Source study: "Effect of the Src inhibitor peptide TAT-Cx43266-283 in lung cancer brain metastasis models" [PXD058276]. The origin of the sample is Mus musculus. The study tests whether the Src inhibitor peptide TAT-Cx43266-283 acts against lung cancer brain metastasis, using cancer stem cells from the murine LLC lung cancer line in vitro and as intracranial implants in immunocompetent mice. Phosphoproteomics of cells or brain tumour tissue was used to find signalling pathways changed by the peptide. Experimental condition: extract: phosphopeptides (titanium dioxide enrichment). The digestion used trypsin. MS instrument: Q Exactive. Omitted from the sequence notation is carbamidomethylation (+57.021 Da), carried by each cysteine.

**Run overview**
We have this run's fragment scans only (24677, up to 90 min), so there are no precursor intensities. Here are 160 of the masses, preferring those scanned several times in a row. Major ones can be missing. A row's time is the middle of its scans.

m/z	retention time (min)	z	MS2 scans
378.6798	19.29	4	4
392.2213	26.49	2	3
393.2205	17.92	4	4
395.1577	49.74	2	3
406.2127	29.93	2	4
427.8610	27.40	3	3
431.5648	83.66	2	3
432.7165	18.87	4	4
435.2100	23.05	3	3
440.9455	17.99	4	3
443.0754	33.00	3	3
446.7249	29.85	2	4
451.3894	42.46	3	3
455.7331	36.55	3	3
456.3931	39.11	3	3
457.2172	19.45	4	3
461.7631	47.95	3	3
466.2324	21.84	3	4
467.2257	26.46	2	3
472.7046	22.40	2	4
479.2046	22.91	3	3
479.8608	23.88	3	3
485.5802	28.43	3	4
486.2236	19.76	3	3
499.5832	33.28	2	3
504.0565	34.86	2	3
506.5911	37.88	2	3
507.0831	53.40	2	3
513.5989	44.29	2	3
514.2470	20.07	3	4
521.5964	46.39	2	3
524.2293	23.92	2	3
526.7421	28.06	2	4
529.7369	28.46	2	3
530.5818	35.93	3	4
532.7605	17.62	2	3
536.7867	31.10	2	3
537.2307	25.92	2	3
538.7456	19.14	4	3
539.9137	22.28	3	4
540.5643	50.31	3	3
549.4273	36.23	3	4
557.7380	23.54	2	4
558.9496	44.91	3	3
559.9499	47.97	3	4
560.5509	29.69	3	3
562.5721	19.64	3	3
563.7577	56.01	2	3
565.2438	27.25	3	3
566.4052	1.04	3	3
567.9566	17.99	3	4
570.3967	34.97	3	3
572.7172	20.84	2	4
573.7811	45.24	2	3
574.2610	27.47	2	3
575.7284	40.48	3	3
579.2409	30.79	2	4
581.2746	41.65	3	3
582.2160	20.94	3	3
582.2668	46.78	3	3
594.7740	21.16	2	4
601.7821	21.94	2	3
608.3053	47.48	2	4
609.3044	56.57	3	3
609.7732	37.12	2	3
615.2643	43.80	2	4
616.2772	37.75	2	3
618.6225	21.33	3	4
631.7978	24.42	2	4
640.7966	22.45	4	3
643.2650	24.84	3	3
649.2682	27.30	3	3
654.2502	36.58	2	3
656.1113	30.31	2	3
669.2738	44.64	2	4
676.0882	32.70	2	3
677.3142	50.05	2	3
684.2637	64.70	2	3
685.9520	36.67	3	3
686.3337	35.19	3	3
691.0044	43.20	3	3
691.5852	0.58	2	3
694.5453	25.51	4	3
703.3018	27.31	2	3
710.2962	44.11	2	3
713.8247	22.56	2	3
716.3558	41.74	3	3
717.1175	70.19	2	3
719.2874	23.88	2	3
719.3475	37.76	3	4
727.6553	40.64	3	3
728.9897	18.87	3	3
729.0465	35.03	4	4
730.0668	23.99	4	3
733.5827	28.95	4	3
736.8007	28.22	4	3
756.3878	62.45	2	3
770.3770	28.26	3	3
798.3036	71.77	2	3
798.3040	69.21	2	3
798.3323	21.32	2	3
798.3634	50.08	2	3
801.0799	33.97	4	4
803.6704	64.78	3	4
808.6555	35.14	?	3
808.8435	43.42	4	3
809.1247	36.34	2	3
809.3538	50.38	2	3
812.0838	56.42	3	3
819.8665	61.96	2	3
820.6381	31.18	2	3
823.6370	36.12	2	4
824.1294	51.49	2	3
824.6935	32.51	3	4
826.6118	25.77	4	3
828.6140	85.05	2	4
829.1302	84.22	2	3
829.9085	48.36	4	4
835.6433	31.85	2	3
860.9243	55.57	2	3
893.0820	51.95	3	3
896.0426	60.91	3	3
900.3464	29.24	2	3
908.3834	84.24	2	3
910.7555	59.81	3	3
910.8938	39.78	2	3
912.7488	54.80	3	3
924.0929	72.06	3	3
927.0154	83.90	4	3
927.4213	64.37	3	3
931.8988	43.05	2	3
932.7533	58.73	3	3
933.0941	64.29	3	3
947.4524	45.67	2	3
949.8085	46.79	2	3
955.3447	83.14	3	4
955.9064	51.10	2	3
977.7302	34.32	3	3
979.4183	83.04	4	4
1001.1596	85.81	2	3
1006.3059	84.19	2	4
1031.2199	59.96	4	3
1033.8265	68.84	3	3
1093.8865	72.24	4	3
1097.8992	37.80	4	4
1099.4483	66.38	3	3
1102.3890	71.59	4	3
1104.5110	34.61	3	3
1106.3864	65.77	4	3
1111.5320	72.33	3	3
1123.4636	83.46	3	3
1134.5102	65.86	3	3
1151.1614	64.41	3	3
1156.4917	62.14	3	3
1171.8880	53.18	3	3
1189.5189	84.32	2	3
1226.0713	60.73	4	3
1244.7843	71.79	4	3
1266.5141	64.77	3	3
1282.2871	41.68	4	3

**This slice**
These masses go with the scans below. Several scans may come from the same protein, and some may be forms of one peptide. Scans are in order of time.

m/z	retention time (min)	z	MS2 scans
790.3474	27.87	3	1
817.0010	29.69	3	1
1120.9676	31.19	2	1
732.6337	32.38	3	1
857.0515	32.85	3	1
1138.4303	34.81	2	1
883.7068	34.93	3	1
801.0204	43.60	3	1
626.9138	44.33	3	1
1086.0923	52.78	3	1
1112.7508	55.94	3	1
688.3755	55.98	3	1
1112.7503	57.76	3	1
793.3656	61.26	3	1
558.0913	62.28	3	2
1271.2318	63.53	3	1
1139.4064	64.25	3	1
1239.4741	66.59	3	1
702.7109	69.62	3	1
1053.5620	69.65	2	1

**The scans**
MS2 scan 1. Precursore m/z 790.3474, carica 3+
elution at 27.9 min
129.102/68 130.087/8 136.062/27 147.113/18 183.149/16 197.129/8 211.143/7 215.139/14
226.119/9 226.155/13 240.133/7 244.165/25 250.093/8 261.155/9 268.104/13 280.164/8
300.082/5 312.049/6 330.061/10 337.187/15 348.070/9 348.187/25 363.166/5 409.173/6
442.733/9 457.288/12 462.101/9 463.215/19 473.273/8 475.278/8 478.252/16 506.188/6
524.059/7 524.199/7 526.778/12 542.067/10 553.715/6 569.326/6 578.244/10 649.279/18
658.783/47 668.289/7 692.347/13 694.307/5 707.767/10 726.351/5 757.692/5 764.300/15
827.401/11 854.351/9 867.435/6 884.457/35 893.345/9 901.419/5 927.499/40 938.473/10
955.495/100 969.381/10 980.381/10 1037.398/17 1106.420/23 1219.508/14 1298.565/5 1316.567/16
Putative peptide: KTARPNSEAPLS(+79.97)GSEDADDSNK
Est. probability: 98%
Protein: Eukaryotic translation initiation factor 5B (Eif5b, Q05D44)
Peak annotations: 129.102 = y1-H2O | 130.087 = y1-NH3 | 147.113 = y1 | 183.149 = int(PL-CO) | 211.143 = int(PL) | 261.155 = y2 | 348.187 = y3 | 442.733 = b8^2 | 457.288 = b4 | 463.215 = y4 | 478.252 = b9^2 | 526.778 = b10^2 | 553.715 = y11-H3PO4^2 | 578.244 = y5 | 649.279 = y6 | 658.783 = y13-H3PO4^2 | 694.307 = y14-H3PO4^2 | 707.767 = y13^2 | 757.692 = prec-H3PO4^3 | 764.300 = y7 | 867.435 = b8-NH3 | 884.457 = b8 | 893.345 = y8 | 927.499 = a9 | 938.473 = b9-NH3 | 955.495 = b9 | 980.381 = y9 | 1037.398 = y10 | 1106.420 = y11-H3PO4 | 1219.508 = y12-H3PO4 | 1316.567 = y13-H3PO4

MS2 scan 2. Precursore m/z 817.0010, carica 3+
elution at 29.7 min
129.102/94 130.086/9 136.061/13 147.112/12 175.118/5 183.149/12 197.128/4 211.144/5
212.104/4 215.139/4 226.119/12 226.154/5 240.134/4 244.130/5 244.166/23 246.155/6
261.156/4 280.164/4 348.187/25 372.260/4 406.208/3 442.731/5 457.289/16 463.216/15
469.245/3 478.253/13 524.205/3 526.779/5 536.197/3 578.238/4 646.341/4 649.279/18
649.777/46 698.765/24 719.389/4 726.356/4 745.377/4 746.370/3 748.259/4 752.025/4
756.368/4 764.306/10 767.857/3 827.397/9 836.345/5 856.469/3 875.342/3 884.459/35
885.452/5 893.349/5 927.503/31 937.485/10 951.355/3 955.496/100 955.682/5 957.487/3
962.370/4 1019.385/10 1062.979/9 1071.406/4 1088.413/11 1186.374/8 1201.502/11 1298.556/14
Relative to scan 1, this peptide measures about 79.96 Da heavier. The peaks in common include that scan's y1, y2, y3, y4, y5, y6, y7 and y8.
Putative peptide: KTARPNSEAPLS(+79.97)GS(+79.97)EDADDSNK
Est. probability: 99%
Protein: Eukaryotic translation initiation factor 5B (Eif5b, Q05D44)
Peak annotations: 129.102 = y1-H2O | 130.086 = y1-NH3 | 147.112 = y1 | 183.149 = int(PL-CO) | 211.144 = int(PL) | 212.104 = int(PN) | 244.130 = y2-NH3 | 261.156 = y2 | 348.187 = y3 | 442.731 = b8^2 | 457.289 = b4 | 463.216 = y4 | 469.245 = b9-H2O^2 | 478.253 = b9^2 | 526.779 = b10^2 | 578.238 = y5 | 646.341 = b13-H3PO4^2 | 649.279 = y6 | 698.765 = y13-H3PO4^2 | 764.306 = y7 | 856.469 = a8 | 875.342 = y8-H2O | 884.459 = b8 | 893.349 = y8 | 927.503 = a9 | 937.485 = b9-H2O | 955.496 = b9 | 962.370 = y9-H3PO4 | 1019.385 = y10-H3PO4

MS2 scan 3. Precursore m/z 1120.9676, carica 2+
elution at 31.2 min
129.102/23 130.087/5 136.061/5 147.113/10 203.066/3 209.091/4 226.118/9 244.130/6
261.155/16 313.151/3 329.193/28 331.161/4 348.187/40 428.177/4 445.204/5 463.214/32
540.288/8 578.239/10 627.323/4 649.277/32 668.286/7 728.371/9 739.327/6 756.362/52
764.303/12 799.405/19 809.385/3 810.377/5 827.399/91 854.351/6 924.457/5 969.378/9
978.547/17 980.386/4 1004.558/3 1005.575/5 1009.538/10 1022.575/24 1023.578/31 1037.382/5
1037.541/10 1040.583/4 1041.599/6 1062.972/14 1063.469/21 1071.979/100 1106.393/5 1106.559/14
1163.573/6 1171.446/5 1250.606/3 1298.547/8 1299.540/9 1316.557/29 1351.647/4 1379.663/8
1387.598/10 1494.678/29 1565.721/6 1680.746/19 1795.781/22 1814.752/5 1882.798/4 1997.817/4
Against scan 1, this peptide measures about 128.10 Da lighter. Recurring here: that scan's y1, y2, y3, y4, y5, y6, y7 and y9. Shifted by that mass: scan 1's b4 to 329.193 (b3 here), b8 to 756.362 (b7 here), b9 to 827.399 (b8 here).
Putative peptide: TARPNSEAPLS(+79.97)GSEDADDSNK
Est. probability: 98%
Protein: Eukaryotic translation initiation factor 5B (Eif5b, Q05D44)
Peak annotations: 129.102 = y1-H2O | 130.087 = y1-NH3 | 147.113 = y1 | 203.066 = int(DS) | 244.130 = y2-NH3 | 261.155 = y2 | 329.193 = b3 | 331.161 = y3-NH3 | 348.187 = y3 | 428.177 = int(PNSE) | 445.204 = y4-H2O | 463.214 = y4 | 540.288 = b5 | 578.239 = y5 | 627.323 = b6 | 649.277 = y6 | 728.371 = a7 | 756.362 = b7 | 764.303 = y7 | 799.405 = a8 | 809.385 = b8-H2O | 810.377 = b8-NH3 | 827.399 = b8 | 924.457 = b9 | 980.386 = y9 | 1009.538 = a10 | 1037.541 = b10 | 1071.979 = prec-H3PO4^2 | 1106.559 = b11-H3PO4 | 1163.573 = b12-H3PO4 | 1250.606 = b13-H3PO4 | 1316.557 = y13-H3PO4 | 1379.663 = b14-H3PO4 | 1387.598 = y14-H3PO4 | 1494.678 = b15-H3PO4 | 1565.721 = b16-H3PO4 | 1680.746 = b17-H3PO4 | 1795.781 = b18-H3PO4 | 1814.752 = y18-H3PO4 | 1882.798 = b19-H3PO4

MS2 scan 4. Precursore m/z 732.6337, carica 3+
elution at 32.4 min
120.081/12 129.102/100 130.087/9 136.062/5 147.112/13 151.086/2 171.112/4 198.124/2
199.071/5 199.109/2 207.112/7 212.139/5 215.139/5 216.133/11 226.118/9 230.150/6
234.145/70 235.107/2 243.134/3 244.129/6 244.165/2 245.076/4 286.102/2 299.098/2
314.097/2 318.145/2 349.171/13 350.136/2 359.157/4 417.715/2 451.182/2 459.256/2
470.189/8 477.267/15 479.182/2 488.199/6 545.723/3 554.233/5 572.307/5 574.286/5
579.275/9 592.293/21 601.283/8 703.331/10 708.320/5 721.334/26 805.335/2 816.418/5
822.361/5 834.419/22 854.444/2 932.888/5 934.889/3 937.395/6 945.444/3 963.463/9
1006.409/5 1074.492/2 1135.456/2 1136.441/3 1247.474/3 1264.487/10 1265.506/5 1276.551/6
Putative peptide: KTSFDENDS(+79.97)EELEDKDSK
Est. probability: 99%
Protein: Eukaryotic translation initiation factor 5B (Eif5b, Q05D44)
Peak annotations: 120.081 = imm(F) | 129.102 = y1-H2O | 130.087 = y1-NH3 | 147.112 = y1 | 207.112 = int(SF-CO) | 212.139 = b2-H2O | 215.139 = int(EL-CO) | 216.133 = y2-H2O | 230.150 = b2 | 234.145 = y2 | 235.107 = int(SF) | 243.134 = int(EL) | 244.129 = int(DK) | 245.076 = int(DE) | 349.171 = y3 | 350.136 = int(SFD) | 359.157 = int(DKD) | 417.715 = y7^2 | 451.182 = int(TSFD) | 459.256 = y4-H2O | 477.267 = y4 | 488.199 = int(EDKD) | 574.286 = y5-H2O | 579.275 = b5 | 592.293 = y5 | 703.331 = y6-H2O | 708.320 = b6 | 721.334 = y6 | 805.335 = b7-NH3 | 822.361 = b7 | 834.419 = y7 | 932.888 = b16-H3PO4^2 | 934.889 = y16-H3PO4^2 | 937.395 = b8 | 945.444 = y8-H2O | 963.463 = y8 | 1006.409 = b9-H3PO4 | 1074.492 = y9-H2O | 1135.456 = b10-H3PO4 | 1264.487 = b11-H3PO4 | 1276.551 = y11-H3PO4

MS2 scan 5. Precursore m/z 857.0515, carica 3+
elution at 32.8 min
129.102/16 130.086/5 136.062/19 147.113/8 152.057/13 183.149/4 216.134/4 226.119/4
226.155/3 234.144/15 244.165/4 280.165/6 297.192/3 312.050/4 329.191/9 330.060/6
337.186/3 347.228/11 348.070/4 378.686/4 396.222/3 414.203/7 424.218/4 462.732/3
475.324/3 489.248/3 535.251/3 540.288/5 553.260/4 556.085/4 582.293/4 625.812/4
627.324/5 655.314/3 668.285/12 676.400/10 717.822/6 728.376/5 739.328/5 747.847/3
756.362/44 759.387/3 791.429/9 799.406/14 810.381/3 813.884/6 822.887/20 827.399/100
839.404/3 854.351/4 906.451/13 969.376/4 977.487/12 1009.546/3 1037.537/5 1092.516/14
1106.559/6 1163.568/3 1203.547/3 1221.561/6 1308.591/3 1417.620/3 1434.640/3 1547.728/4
Compared with scan 3, this peptide measures about 328.21 Da heavier. The peaks in common include that scan's b3, b5, b6, b7, b8, b10 and y1. Moved by the same mass: that scan's y3 to 676.400 (y6 here), y4 to 791.429 (y7 here), y5 to 906.451 (y8 here), y6 to 977.487 (y9 here), y7 to 1092.516 (y10 here).
Putative peptide: TARPNSEAPLS(+79.97)GSEDADDSNKLSK
Est. probability: 98%
Protein: Eukaryotic translation initiation factor 5B (Eif5b, Q05D44)
Peak annotations: 129.102 = y1-H2O | 130.086 = y1-NH3 | 147.113 = y1 | 216.134 = y2-H2O | 234.144 = y2 | 329.191 = b3 | 347.228 = y3 | 378.686 = b7^2 | 414.203 = b8^2 | 462.732 = b9^2 | 475.324 = y4 | 489.248 = y9^2 | 540.288 = b5 | 582.293 = b12-H3PO4^2 | 625.812 = b13-H3PO4^2 | 627.324 = b6 | 676.400 = y6 | 717.822 = y14-H3PO4^2 | 747.847 = b15-H3PO4^2 | 756.362 = b7 | 791.429 = y7 | 799.406 = a8 | 810.381 = b8-NH3 | 822.887 = y16-H3PO4^2 | 827.399 = b8 | 906.451 = y8 | 977.487 = y9 | 1009.546 = a10 | 1037.537 = b10 | 1092.516 = y10 | 1106.559 = b11-H3PO4 | 1203.547 = y11-H2O | 1221.561 = y11 | 1308.591 = y12 | 1434.640 = y14-H3PO4 | 1547.728 = y15-H3PO4

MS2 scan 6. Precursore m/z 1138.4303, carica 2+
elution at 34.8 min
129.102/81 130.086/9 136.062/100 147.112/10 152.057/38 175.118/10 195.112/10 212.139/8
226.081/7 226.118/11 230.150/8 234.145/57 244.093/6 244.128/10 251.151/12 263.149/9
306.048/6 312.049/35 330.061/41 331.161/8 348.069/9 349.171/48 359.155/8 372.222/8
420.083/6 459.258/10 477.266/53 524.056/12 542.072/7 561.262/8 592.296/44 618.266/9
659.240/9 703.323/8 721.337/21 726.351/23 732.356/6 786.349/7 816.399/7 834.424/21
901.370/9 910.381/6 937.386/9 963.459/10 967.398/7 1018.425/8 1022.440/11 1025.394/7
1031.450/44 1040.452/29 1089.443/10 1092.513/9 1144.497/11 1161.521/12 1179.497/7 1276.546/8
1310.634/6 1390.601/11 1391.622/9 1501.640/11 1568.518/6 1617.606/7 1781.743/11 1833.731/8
Relative to scan 4, the neutral mass is about 79.97 Da heavier. The peaks in common include scan 4's y1, y2, y3, y4, y5, y6, y7 and y8. Shifted by that mass: that scan's b5 to 659.240.
Putative peptide: KTS(+79.97)FDENDS(+79.97)EELEDKDSK
Est. probability: 95%
Next best: KT(+79.97)SFDENDS(+79.97)EELEDKDSK (5%)
Positional isomers that this scan does not fully resolve.
Protein: Eukaryotic translation initiation factor 5B (Eif5b, Q05D44)
Peak annotations, assuming the first: 129.102 = y1-H2O | 130.086 = y1-NH3 | 147.112 = y1 | 212.139 = b2-H2O | 230.150 = b2 | 234.145 = y2 | 331.161 = y3-H2O | 349.171 = y3 | 359.155 = int(DKD) | 459.258 = y4-H2O | 477.266 = y4 | 561.262 = b5-H3PO4 | 592.296 = y5 | 659.240 = b5 | 703.323 = y6-H2O | 721.337 = y6 | 816.399 = y7-H2O | 834.424 = y7 | 963.459 = y8 | 1025.394 = y17-H3PO4^2 | 1089.443 = prec-H3PO4^2 | 1092.513 = y9 | 1161.521 = y10-H3PO4 | 1276.546 = y11-H3PO4 | 1390.601 = y12-H3PO4 | 1617.606 = y13 | 1781.743 = y15-H3PO4

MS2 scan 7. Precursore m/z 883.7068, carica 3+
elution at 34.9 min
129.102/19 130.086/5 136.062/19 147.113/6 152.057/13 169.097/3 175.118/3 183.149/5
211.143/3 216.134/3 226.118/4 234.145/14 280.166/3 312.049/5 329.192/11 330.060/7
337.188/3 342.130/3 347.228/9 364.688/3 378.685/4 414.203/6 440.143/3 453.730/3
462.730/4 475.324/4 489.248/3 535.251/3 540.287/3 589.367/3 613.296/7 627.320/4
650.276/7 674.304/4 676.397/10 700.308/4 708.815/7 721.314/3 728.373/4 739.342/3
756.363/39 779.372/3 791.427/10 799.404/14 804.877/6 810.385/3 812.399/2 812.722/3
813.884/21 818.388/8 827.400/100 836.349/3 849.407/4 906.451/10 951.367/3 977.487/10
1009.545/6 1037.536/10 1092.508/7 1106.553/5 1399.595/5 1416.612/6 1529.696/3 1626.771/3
Relative to scan 5, this peptide measures about 79.97 Da heavier. Shared peaks include scan 5's y3, y4, y6, y7, y8, y9, y9^2 and y10.
Putative peptide: TARPNSEAPLS(+79.97)GS(+79.97)EDADDSNKLSK
Est. probability: 99%
Protein: Eukaryotic translation initiation factor 5B (Eif5b, Q05D44)
Peak annotations: 129.102 = y1-H2O | 130.086 = y1-NH3 | 147.113 = y1 | 169.097 = int(AP) | 183.149 = int(PL-CO) | 211.143 = int(PL) | 216.134 = y2-H2O | 234.145 = y2 | 329.192 = b3 | 347.228 = y3 | 378.685 = b7^2 | 414.203 = b8^2 | 453.730 = y8^2 | 462.730 = b9^2 | 475.324 = y4 | 489.248 = y9^2 | 540.287 = b5 | 589.367 = y5 | 627.320 = b6 | 674.304 = y13-H3PO4^2 | 676.397 = y6 | 739.342 = b7-NH3 | 756.363 = b7 | 791.427 = y7 | 799.404 = a8 | 827.400 = b8 | 906.451 = y8 | 977.487 = y9 | 1009.545 = a10 | 1037.536 = b10 | 1092.508 = y10 | 1106.553 = b11-H3PO4

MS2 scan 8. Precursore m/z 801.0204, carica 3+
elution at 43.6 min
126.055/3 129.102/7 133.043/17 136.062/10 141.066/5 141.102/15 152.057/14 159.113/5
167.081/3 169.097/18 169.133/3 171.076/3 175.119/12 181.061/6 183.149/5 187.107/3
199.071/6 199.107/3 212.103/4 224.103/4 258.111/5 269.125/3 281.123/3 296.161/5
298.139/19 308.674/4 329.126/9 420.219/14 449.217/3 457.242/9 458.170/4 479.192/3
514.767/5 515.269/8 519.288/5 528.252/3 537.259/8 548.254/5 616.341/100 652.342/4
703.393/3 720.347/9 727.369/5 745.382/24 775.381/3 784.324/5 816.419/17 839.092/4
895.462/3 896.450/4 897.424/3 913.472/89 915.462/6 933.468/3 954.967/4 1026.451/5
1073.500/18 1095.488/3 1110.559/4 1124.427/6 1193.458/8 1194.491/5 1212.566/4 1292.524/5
Putative peptide: ESGPGS(+79.97)PAHIESVCPAEPVSASR
Est. probability: 60%
Next best: ESGPGSPAHIES(+79.97)VCPAEPVSASR (15%); ES(+79.97)GPGSPAHIESVCPAEPVSASR (15%)
Positional isomers that this scan does not fully resolve.
Protein: Histone-lysine N-methyltransferase 2A (Kmt2a, P55200)
Peak annotations, assuming the first: 133.043 = imm(C(cam)) | 141.102 = int(PA-CO) | 159.113 = int(SV-CO) | 169.097 = int(PA) | 175.119 = y1 | 187.107 = int(SV) | 199.071 = b2-H2O | 212.103 = int(GPG) | 298.139 = int(PAE) | 308.674 = y6^2 | 329.126 = int(CPA) | 420.219 = y4 | 457.242 = y9^2 | 458.170 = int(CPAE) | 519.288 = y5 | 528.252 = y10-H2O^2 | 537.259 = y10^2 | 616.341 = y6 | 727.369 = y7-H2O | 745.382 = y7 | 816.419 = y8 | 895.462 = y9-H2O | 896.450 = y9-NH3 | 913.472 = y9 | 1073.500 = y10

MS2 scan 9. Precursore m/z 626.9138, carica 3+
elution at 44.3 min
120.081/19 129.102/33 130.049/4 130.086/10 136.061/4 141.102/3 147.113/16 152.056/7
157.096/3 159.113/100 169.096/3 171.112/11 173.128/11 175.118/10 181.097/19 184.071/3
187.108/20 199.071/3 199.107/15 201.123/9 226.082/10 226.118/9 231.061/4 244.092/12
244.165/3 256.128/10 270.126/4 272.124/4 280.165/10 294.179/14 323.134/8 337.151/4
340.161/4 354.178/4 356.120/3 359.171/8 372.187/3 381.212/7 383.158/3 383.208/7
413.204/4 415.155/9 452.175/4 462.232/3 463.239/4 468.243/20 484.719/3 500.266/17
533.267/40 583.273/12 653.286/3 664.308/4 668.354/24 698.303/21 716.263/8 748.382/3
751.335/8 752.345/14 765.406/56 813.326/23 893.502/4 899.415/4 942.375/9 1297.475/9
Putative peptide: SVPTVDS(+79.97)GNEDDDSSFK
Est. probability: 80%
Next best: SVPT(+79.97)VDSGNEDDDSSFK (15%)
Positional isomers that this scan does not fully resolve.
Protein: Eukaryotic translation initiation factor 5B (Eif5b, Q05D44)
Peak annotations, assuming the first: 120.081 = imm(F) | 129.102 = y1-H2O | 130.086 = y1-NH3 | 147.113 = y1 | 159.113 = a2 | 169.096 = b2-H2O | 187.108 = b2 | 294.179 = y2 | 381.212 = y3 | 413.204 = int(PTVD) | 468.243 = y4 | 583.273 = y5 | 698.303 = y6 | 813.326 = y7 | 942.375 = y8 | 1297.475 = y12-H3PO4

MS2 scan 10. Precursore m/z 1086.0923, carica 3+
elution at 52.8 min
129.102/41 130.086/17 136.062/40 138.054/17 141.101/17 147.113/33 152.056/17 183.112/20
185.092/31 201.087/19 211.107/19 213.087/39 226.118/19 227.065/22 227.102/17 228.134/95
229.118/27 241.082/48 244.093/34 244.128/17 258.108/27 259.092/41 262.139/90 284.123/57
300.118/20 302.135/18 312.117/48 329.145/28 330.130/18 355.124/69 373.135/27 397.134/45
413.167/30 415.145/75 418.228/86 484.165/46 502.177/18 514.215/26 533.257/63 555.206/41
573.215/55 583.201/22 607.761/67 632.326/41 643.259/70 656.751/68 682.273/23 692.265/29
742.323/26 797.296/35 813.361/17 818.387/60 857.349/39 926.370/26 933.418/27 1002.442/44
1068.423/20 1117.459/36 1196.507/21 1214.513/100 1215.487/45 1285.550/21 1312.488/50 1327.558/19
Putative peptide: EDQEAPDSDVEVDSVEEAPDS(+79.97)DGEVDGVDK
Est. probability: 99%
Protein: Acidic leucine-rich nuclear phosphoprotein 32 family member B (Anp32b, Q9EST5)
Peak annotations: 129.102 = y1-H2O | 130.086 = y1-NH3 | 147.113 = y1 | 185.092 = int(PD-CO) | 201.087 = int(EA) | 211.107 = int(VE-H2O) | 213.087 = int(PD) | 227.065 = b2-H2O | 229.118 = int(VE) | 241.082 = int(EE-H2O) | 244.093 = int(DQ) | 244.128 = y2-H2O | 258.108 = int(QE) | 259.092 = int(EE) | 262.139 = y2 | 284.123 = int(APD) | 300.118 = int(PDS) | 302.135 = int(SDV) | 312.117 = int(EEA-H2O) | 329.145 = int(QEA) | 330.130 = int(EEA) | 355.124 = b3-H2O | 373.135 = b3 | 413.167 = int(EAPD) | 415.145 = int(PDSD) | 418.228 = y4 | 484.165 = b4-H2O | 502.177 = b4 | 514.215 = int(PDSDV) | 533.257 = y5 | 555.206 = b5-H2O | 573.215 = b5 | 607.761 = y12-H3PO4^2 | 632.326 = y6 | 643.259 = int(PDSDVE) | 656.751 = y12^2 | 692.265 = y13^2 | 818.387 = y8 | 933.418 = y9 | 1002.442 = y10-H3PO4 | 1068.423 = b10-H2O | 1117.459 = y11-H3PO4 | 1214.513 = y12-H3PO4 | 1285.550 = y13-H3PO4 | 1312.488 = y12

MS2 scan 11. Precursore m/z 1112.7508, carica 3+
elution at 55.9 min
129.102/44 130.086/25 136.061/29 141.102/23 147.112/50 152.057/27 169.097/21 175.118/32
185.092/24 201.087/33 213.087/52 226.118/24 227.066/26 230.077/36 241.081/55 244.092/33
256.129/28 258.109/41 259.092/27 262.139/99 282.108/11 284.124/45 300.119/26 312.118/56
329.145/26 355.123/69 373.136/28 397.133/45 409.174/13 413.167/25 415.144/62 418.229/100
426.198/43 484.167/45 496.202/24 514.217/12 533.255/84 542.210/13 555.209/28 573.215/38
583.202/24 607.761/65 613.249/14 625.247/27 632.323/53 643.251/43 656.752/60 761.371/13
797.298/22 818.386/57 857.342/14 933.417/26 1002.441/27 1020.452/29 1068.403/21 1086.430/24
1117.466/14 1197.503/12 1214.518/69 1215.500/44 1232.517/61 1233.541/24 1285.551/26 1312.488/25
Against scan 10, the neutral mass is about 79.98 Da heavier. Recurring here: scan 10's y2, y4, y5, y6, y8, y9, y12 and y12^2.
Putative peptide: EDQEAPDSDVEVDS(+79.97)VEEAPDS(+79.97)DGEVDGVDK
Est. probability: 80%
Next best: EDQEAPDS(+79.97)DVEVDSVEEAPDS(+79.97)DGEVDGVDK (20%)
Positional isomers that this scan does not fully resolve.
Protein: Acidic leucine-rich nuclear phosphoprotein 32 family member B (Anp32b, Q9EST5)
Peak annotations, assuming the first: 129.102 = y1-H2O | 130.086 = y1-NH3 | 141.102 = int(AP-CO) | 147.112 = y1 | 169.097 = int(AP) | 185.092 = int(PD-CO) | 201.087 = int(EA) | 213.087 = int(PD) | 227.066 = b2-H2O | 241.081 = int(EE-H2O) | 244.092 = int(DQ) | 258.109 = int(QE) | 259.092 = int(EE) | 262.139 = y2 | 282.108 = int(PDS-H2O) | 284.124 = int(APD) | 300.119 = int(PDS) | 329.145 = int(QEA) | 355.123 = b3-H2O | 373.136 = b3 | 413.167 = int(EAPD) | 415.144 = int(PDSD) | 418.229 = y4 | 426.198 = int(QEAP) | 484.167 = b4-H2O | 514.217 = int(PDSDV) | 533.255 = y5 | 555.209 = b5-H2O | 573.215 = b5 | 607.761 = y12-H3PO4^2 | 632.323 = y6 | 643.251 = int(PDSDVE) | 656.752 = y12^2 | 761.371 = y7 | 818.386 = y8 | 933.417 = y9 | 1002.441 = y10-H3PO4 | 1068.403 = b10-H2O | 1086.430 = b10 | 1117.466 = y11-H3PO4 | 1214.518 = y12-H3PO4 | 1285.551 = y13-H3PO4 | 1312.488 = y12

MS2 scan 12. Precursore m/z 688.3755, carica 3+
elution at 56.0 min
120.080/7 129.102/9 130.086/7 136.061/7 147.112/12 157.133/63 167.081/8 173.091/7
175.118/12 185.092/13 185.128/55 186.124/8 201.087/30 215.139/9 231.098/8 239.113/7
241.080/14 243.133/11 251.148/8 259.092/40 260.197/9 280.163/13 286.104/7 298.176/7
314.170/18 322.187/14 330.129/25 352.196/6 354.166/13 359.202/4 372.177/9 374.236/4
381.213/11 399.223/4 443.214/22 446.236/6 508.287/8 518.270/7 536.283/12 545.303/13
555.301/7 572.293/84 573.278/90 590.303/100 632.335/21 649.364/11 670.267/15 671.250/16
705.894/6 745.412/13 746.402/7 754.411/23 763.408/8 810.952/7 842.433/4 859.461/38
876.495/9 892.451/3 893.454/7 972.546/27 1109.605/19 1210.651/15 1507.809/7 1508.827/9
Putative peptide: LAEELPSLTHLNLSGNNLK
Est. probability: 99%
Protein: Acidic leucine-rich nuclear phosphoprotein 32 family member B (Anp32b, Q9EST5)
Peak annotations: 129.102 = y1-H2O | 130.086 = y1-NH3 | 147.112 = y1 | 157.133 = a2 | 185.128 = b2 | 260.197 = y2 | 280.163 = int(LPS-H2O) | 298.176 = int(LPS) | 314.170 = b3 | 330.129 = int(AEE) | 352.196 = int(LTH) | 354.166 = int(EEL-H2O) | 372.177 = int(EEL) | 374.236 = y3 | 399.223 = int(PSLT) | 443.214 = b4 | 536.283 = int(PSLTH) | 545.303 = y5 | 555.301 = y10^2 | 632.335 = y6 | 649.364 = int(PSLTHL) | 705.894 = y13^2 | 745.412 = y7 | 754.411 = y14^2 | 810.952 = y15^2 | 842.433 = y8-NH3 | 859.461 = y8 | 893.454 = b17-H2O^2 | 972.546 = y9 | 1109.605 = y10 | 1210.651 = y11 | 1507.809 = y14

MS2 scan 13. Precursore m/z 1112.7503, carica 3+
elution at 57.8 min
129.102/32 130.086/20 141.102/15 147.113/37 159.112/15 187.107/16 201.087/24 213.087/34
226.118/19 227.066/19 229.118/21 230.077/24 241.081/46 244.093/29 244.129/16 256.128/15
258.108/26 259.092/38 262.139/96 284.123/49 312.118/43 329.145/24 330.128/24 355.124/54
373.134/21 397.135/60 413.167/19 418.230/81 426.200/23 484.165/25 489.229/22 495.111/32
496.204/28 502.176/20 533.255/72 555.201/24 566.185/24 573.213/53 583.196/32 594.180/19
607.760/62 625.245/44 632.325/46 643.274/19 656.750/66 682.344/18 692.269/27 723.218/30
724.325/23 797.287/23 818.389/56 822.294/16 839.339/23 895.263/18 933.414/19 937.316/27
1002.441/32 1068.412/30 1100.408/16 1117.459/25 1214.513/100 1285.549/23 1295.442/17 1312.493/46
Against scan 10, the neutral mass is about 79.97 Da heavier. Recurring here: that scan's y4, y5, y6, y8, y9, y12, y12^2 and y13^2.
Putative peptide: EDQEAPDS(+79.97)DVEVDSVEEAPDS(+79.97)DGEVDGVDK
Est. probability: 55%
Next best: EDQEAPDSDVEVDS(+79.97)VEEAPDS(+79.97)DGEVDGVDK (40%)
Positional isomers that this scan does not fully resolve.
Protein: Acidic leucine-rich nuclear phosphoprotein 32 family member B (Anp32b, Q9EST5)
Peak annotations, assuming the first: 129.102 = y1-H2O | 130.086 = y1-NH3 | 147.113 = y1 | 159.112 = int(SV-CO) | 187.107 = int(SV) | 201.087 = int(EA) | 213.087 = int(PD) | 227.066 = b2-H2O | 229.118 = int(VE) | 241.081 = int(EE-H2O) | 244.093 = int(DQ) | 244.129 = y2-H2O | 258.108 = int(QE) | 259.092 = int(EE) | 262.139 = y2 | 284.123 = int(APD) | 312.118 = int(EEA-H2O) | 329.145 = int(QEA) | 330.128 = int(EEA) | 355.124 = b3-H2O | 373.134 = b3 | 413.167 = int(EAPD) | 418.230 = y4 | 426.200 = int(QEAP) | 484.165 = b4-H2O | 495.111 = int(PDS(+79.97)D) | 502.176 = b4 | 533.255 = y5 | 555.201 = b5-H2O | 573.213 = b5 | 594.180 = int(PDS(+79.97)DV) | 607.760 = y12-H3PO4^2 | 632.325 = y6 | 643.274 = y13-H3PO4^2 | 656.750 = y12^2 | 692.269 = y13^2 | 723.218 = int(PDS(+79.97)DVE) | 818.389 = y8 | 933.414 = y9 | 1002.441 = y10-H3PO4 | 1068.412 = b10-H3PO4 | 1100.408 = y10 | 1117.459 = y11-H3PO4 | 1214.513 = y12-H3PO4 | 1285.549 = y13-H3PO4 | 1295.442 = b11 | 1312.493 = y12

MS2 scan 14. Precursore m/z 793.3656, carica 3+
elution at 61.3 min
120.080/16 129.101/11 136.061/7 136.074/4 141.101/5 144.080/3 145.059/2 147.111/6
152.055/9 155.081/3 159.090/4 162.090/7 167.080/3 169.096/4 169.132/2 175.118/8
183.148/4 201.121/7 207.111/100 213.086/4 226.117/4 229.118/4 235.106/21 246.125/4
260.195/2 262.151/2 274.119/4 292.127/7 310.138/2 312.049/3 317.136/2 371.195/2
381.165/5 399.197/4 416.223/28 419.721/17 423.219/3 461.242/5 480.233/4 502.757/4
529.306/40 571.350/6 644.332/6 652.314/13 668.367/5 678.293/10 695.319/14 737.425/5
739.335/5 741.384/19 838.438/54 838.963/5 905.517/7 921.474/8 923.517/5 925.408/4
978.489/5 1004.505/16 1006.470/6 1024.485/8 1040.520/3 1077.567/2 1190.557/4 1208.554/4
Putative peptide: SFGSGTELGHWVTT(+79.97)PPDIPGSR
Est. probability: 75%
Next best: SFGSGTELGHWVT(+79.97)TPPDIPGSR (5%)
Positional isomers that this scan does not fully resolve.
Protein: Mitochondrial outer membrane protein SLC25A46 (Slc25a46, Q9CQS4)
Peak annotations, assuming the first: 120.080 = imm(F) | 145.059 = int(GS) | 155.081 = int(PG) | 159.090 = imm(W) | 175.118 = y1 | 201.121 = int(VT) | 207.111 = a2 | 213.086 = int(PD) | 229.118 = int(DI) | 235.106 = b2 | 262.151 = y2 | 274.119 = b3-H2O | 292.127 = b3 | 310.138 = int(PPD) | 371.195 = y7^2 | 381.165 = int(GHW) | 399.197 = y4-NH3 | 416.223 = y4 | 419.721 = y8^2 | 423.219 = int(PPDI) | 461.242 = y9-H3PO4^2 | 480.233 = int(GHWV) | 529.306 = y5 | 644.332 = y6 | 741.384 = y7 | 838.438 = y8 | 921.474 = y9-H3PO4

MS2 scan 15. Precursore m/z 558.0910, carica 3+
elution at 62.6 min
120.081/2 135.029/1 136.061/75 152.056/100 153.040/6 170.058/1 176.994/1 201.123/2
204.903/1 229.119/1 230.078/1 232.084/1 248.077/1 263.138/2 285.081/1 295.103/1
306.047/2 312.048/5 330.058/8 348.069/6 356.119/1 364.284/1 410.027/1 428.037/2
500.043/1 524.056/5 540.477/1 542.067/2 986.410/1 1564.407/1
Putative peptide: none found

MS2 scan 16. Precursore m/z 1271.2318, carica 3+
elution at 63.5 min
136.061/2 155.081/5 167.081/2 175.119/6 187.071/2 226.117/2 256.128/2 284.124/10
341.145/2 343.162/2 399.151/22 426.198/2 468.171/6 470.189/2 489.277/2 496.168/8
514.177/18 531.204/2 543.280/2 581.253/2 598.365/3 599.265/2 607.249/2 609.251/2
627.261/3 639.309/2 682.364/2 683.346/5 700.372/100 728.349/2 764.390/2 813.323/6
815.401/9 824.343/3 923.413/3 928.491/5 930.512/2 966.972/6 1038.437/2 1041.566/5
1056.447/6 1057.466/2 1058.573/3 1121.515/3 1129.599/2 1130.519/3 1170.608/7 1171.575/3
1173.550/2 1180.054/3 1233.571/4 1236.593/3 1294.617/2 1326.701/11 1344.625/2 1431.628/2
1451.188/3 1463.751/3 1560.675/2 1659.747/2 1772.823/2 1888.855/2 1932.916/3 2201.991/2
Putative peptide: ADPGEDDLGGTVDIVES(+79.97)EPENEHGVELLDPNNSIR
Est. probability: 98%
Protein: Zinc finger X-chromosomal protein (Zfx, P17012)
Peak annotations: 155.081 = int(PG) | 175.119 = y1 | 187.071 = b2 | 256.128 = a3 | 284.124 = b3 | 341.145 = b4 | 343.162 = int(DLGG) | 399.151 = int(DPGE) | 470.189 = b5 | 489.277 = y4 | 514.177 = int(PGEDD) | 607.249 = int(PENEH) | 627.261 = int(PGEDDL) | 682.364 = y6-H2O | 683.346 = y6-NH3 | 700.372 = y6 | 813.323 = b8 | 815.401 = y7 | 928.491 = y8 | 966.972 = y17^2 | 1041.566 = y9 | 1130.519 = y20-H3PO4^2 | 1170.608 = y10 | 1180.054 = y21-H3PO4^2 | 1236.593 = y22-H3PO4^2 | 1326.701 = y12 | 1451.188 = y27-H3PO4^2 | 1463.751 = y13

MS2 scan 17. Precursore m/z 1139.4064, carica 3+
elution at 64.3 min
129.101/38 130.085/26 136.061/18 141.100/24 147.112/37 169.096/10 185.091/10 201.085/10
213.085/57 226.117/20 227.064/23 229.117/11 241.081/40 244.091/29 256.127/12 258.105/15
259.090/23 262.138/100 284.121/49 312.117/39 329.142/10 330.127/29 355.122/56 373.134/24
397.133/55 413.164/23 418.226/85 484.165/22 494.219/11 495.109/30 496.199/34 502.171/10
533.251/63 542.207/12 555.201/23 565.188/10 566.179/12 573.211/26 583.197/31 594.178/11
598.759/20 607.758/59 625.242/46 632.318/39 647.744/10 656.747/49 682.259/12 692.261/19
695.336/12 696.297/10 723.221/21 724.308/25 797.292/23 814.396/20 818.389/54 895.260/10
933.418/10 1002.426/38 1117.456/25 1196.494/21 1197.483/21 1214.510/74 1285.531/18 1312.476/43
Against scan 10, the neutral mass is about 159.94 Da heavier. Shared peaks include scan 10's y4, y5, y6, y8, y9, y12, y12^2 and y13^2.
Putative peptide: EDQEAPDS(+79.97)DVEVDS(+79.97)VEEAPDS(+79.97)DGEVDGVDK
Est. probability: 75%
Protein: Acidic leucine-rich nuclear phosphoprotein 32 family member B (Anp32b, Q9EST5), if the peptide is right
Peak annotations: 129.101 = y1-H2O | 130.085 = y1-NH3 | 141.100 = int(AP-CO) | 147.112 = y1 | 169.096 = int(AP) | 185.091 = int(PD-CO) | 201.085 = int(EA) | 213.085 = int(PD) | 227.064 = b2-H2O | 229.117 = int(VE) | 241.081 = int(EE-H2O) | 244.091 = int(DQ) | 258.105 = int(QE) | 259.090 = int(EE) | 262.138 = y2 | 284.121 = int(APD) | 312.117 = int(EEA-H2O) | 329.142 = int(QEA) | 330.127 = int(EEA) | 355.122 = b3-H2O | 373.134 = b3 | 413.164 = int(EAPD) | 418.226 = y4 | 484.165 = b4-H2O | 495.109 = int(PDS(+79.97)D) | 502.171 = b4 | 533.251 = y5 | 555.201 = b5-H2O | 573.211 = b5 | 594.178 = int(PDS(+79.97)DV) | 607.758 = y12-H3PO4^2 | 632.318 = y6 | 647.744 = y12-H2O^2 | 656.747 = y12^2 | 692.261 = y13^2 | 723.221 = int(PDS(+79.97)DVE) | 818.389 = y8 | 933.418 = y9 | 1002.426 = y10-H3PO4 | 1117.456 = y11-H3PO4 | 1214.510 = y12-H3PO4 | 1285.531 = y13-H3PO4 | 1312.476 = y12

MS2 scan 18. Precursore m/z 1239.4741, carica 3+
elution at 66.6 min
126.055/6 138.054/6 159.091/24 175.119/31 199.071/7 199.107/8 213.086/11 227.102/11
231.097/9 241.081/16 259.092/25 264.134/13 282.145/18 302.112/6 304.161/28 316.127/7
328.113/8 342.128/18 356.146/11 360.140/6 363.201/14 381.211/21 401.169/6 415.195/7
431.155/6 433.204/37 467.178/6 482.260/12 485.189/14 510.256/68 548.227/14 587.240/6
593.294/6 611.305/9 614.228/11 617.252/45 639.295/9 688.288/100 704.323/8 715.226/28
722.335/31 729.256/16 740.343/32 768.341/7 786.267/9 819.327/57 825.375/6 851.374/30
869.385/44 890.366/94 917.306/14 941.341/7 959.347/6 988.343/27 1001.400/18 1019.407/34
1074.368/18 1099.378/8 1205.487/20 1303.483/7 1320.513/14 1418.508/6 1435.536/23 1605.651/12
Putative peptide: EETPPSVEPEEEEDTEDAGLDDWEAMAS(+79.97)DEER
Est. probability: 99%
Protein: Eukaryotic translation initiation factor 5B (Eif5b, Q05D44)
Peak annotations: 159.091 = imm(W) | 175.119 = y1 | 199.107 = int(TP) | 227.102 = int(EP) | 231.097 = a2 | 241.081 = b2-H2O | 259.092 = b2 | 264.134 = int(PPS-H2O) | 282.145 = int(PPS) | 302.112 = int(DW) | 304.161 = y2 | 316.127 = int(WE) | 342.128 = b3-H2O | 356.146 = int(EPE) | 360.140 = b3 | 381.211 = int(PPSV) | 401.169 = int(GLDD) | 415.195 = y3-H2O | 431.155 = int(DWE) | 433.204 = y3 | 485.189 = int(EPEE) | 510.256 = int(PPSVE) | 548.227 = y4 | 614.228 = int(PEEEE) | 617.252 = y5-H3PO4 | 639.295 = int(PSVEPE) | 688.288 = y6-H3PO4 | 715.226 = y5 | 722.335 = b7-H2O | 729.256 = int(PEEEED) | 740.343 = b7 | 786.267 = y6 | 819.327 = y7-H3PO4 | 851.374 = b8-H2O | 869.385 = b8 | 890.366 = y8-H3PO4 | 917.306 = y7 | 988.343 = y8 | 1019.407 = y9-H3PO4 | 1099.378 = y9-H2O | 1205.487 = y10-H3PO4 | 1320.513 = y11-H3PO4 | 1435.536 = y12-H3PO4 | 1605.651 = y14-H3PO4

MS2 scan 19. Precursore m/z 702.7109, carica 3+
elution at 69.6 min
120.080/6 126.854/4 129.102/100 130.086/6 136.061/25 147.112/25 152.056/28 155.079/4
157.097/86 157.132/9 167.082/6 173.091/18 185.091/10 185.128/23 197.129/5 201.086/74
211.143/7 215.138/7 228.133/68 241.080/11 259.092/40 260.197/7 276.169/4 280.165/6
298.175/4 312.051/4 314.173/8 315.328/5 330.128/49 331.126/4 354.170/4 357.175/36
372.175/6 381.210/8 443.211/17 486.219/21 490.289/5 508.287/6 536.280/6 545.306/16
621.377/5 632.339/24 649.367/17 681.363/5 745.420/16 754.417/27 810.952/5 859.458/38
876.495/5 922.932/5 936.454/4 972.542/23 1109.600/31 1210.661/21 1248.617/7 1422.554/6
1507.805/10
Compared with scan 12, this peptide measures about 43.01 Da heavier. The peaks in common include that scan's y7, y8, y9, y10, y11, y14, y14^2 and y15^2. Shifted by that mass: that scan's b2 to 228.133, b3 to 357.175, b4 to 486.219.
Putative peptide: (+43.01)-LAEELPSLTHLNLSGNNLK
Est. probability: 90%
Protein: Acidic leucine-rich nuclear phosphoprotein 32 family member B (Anp32b, Q9EST5)
Peak annotations: 129.102 = a1 | 130.086 = y1-NH3 | 147.112 = y1 | 157.097 = b1 | 167.082 = int(PS-H2O) | 173.091 = int(AE-CO) | 185.091 = int(PS) | 197.129 = int(LT-H2O) | 201.086 = int(AE) | 211.143 = int(LP) | 215.138 = int(LT) | 228.133 = b2 | 241.080 = int(EE-H2O) | 259.092 = int(EE) | 260.197 = y2 | 280.165 = int(LPS-H2O) | 298.175 = int(LPS) | 330.128 = int(AEE) | 357.175 = b3 | 372.175 = int(EEL) | 443.211 = int(AEEL) | 486.219 = b4 | 536.280 = int(PSLTH) | 545.306 = y5 | 632.339 = y6 | 649.367 = int(PSLTHL) | 681.363 = b12^2 | 745.420 = y7 | 754.417 = y14^2 | 810.952 = y15^2 | 859.458 = y8 | 972.542 = y9 | 1109.600 = y10 | 1210.661 = y11 | 1507.805 = y14

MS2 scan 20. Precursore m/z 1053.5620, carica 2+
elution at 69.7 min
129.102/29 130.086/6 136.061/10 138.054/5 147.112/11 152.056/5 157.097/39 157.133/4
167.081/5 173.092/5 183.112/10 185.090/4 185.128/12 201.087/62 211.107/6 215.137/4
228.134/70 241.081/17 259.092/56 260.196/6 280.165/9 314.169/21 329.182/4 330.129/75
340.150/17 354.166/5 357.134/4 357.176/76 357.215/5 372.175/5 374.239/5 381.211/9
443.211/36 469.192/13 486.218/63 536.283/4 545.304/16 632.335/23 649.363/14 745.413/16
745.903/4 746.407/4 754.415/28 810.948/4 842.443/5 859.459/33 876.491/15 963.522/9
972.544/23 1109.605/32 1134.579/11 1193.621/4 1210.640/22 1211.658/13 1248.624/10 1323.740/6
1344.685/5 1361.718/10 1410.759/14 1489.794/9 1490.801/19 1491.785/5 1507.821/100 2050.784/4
The same neutral mass as scan 19, in a different charge state and at about the same time. Shared peaks include scan 19's y7, y8, y9, y10, y11, y14, y14^2 and y15^2.
Putative peptide: (+43.01)-LAEELPSLTHLNLSGNNLK
Est. probability: 90%
Protein: Acidic leucine-rich nuclear phosphoprotein 32 family member B (Anp32b, Q9EST5)
Peak annotations: 129.102 = a1 | 130.086 = y1-NH3 | 147.112 = y1 | 157.097 = b1 | 167.081 = int(PS-H2O) | 173.092 = int(AE-CO) | 185.090 = int(PS) | 201.087 = int(AE) | 215.137 = int(LT) | 228.134 = b2 | 241.081 = int(EE-H2O) | 259.092 = int(EE) | 260.196 = y2 | 329.182 = a3 | 330.129 = int(AEE) | 354.166 = int(EEL-H2O) | 357.176 = b3 | 357.215 = y3-NH3 | 372.175 = int(EEL) | 374.239 = y3 | 443.211 = int(AEEL) | 486.218 = b4 | 536.283 = int(PSLTH) | 545.304 = y5 | 632.335 = y6 | 649.363 = int(PSLTHL) | 745.413 = y7 | 745.903 = y14-NH3^2 | 746.407 = y14-NH3^2 isotope | 754.415 = y14^2 | 810.948 = y15^2 | 842.443 = y8-NH3 | 859.459 = y8 | 972.544 = y9 | 1109.605 = y10 | 1134.579 = b10 | 1193.621 = y11-NH3 | 1210.640 = y11 | 1323.740 = y12 | 1344.685 = b12-NH3 | 1361.718 = b12 | 1410.759 = y13 | 1489.794 = y14-H2O | 1490.801 = y14-NH3 | 1507.821 = y14

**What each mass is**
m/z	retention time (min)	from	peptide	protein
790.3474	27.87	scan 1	KTARPNSEAPLS(+79.97)GSEDADDSNK	Eif5b
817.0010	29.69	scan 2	KTARPNSEAPLS(+79.97)GS(+79.97)EDADDSNK	Eif5b
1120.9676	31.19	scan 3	TARPNSEAPLS(+79.97)GSEDADDSNK	Eif5b
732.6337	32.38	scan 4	KTSFDENDS(+79.97)EELEDKDSK	Eif5b
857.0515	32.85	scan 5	TARPNSEAPLS(+79.97)GSEDADDSNKLSK	Eif5b
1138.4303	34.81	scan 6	KTS(+79.97)FDENDS(+79.97)EELEDKDSK (site uncertain)	Eif5b
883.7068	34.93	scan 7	TARPNSEAPLS(+79.97)GS(+79.97)EDADDSNKLSK	Eif5b
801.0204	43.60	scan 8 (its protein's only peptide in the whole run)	ESGPGS(+79.97)PAHIESVCPAEPVSASR (site uncertain)	Kmt2a (rests on one peptide)
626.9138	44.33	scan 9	SVPTVDS(+79.97)GNEDDDSSFK (site uncertain)	Eif5b
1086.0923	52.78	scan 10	EDQEAPDSDVEVDSVEEAPDS(+79.97)DGEVDGVDK	Anp32b
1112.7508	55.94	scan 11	EDQEAPDSDVEVDS(+79.97)VEEAPDS(+79.97)DGEVDGVDK (site uncertain)	Anp32b
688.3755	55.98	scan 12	LAEELPSLTHLNLSGNNLK	Anp32b
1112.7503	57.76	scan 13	EDQEAPDS(+79.97)DVEVDSVEEAPDS(+79.97)DGEVDGVDK (site uncertain)	Anp32b
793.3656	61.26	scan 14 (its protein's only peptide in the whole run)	SFGSGTELGHWVTT(+79.97)PPDIPGSR (site uncertain)	Slc25a46 (rests on one peptide)
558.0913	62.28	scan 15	unlabelled	-
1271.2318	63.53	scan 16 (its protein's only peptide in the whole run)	ADPGEDDLGGTVDIVES(+79.97)EPENEHGVELLDPNNSIR	Zfx (rests on one peptide)
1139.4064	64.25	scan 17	EDQEAPDS(+79.97)DVEVDS(+79.97)VEEAPDS(+79.97)DGEVDGVDK (uncertain)	Anp32b, if the peptide is right
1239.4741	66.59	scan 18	EETPPSVEPEEEEDTEDAGLDDWEAMAS(+79.97)DEER	Eif5b
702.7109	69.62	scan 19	(+43.01)-LAEELPSLTHLNLSGNNLK	Anp32b
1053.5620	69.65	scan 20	(+43.01)-LAEELPSLTHLNLSGNNLK	Anp32b

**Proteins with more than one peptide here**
- Scans 1, 2, 3, 4, 5, 6, 7, 9 and 18: 6 peptides of Eukaryotic translation initiation factor 5B (Eif5b, Q05D44). These scans cover residues 106-123, 126-150, 209-225 and 483-514 of its 1216 residues.
- Scans 10, 11, 12, 13, 19 and 20: 2 peptides of Acidic leucine-rich nuclear phosphoprotein 32 family member B (Anp32b, Q9EST5). These scans cover residues 83-101 and 151-180 of its 272 residues. Scan 17 may belong here too.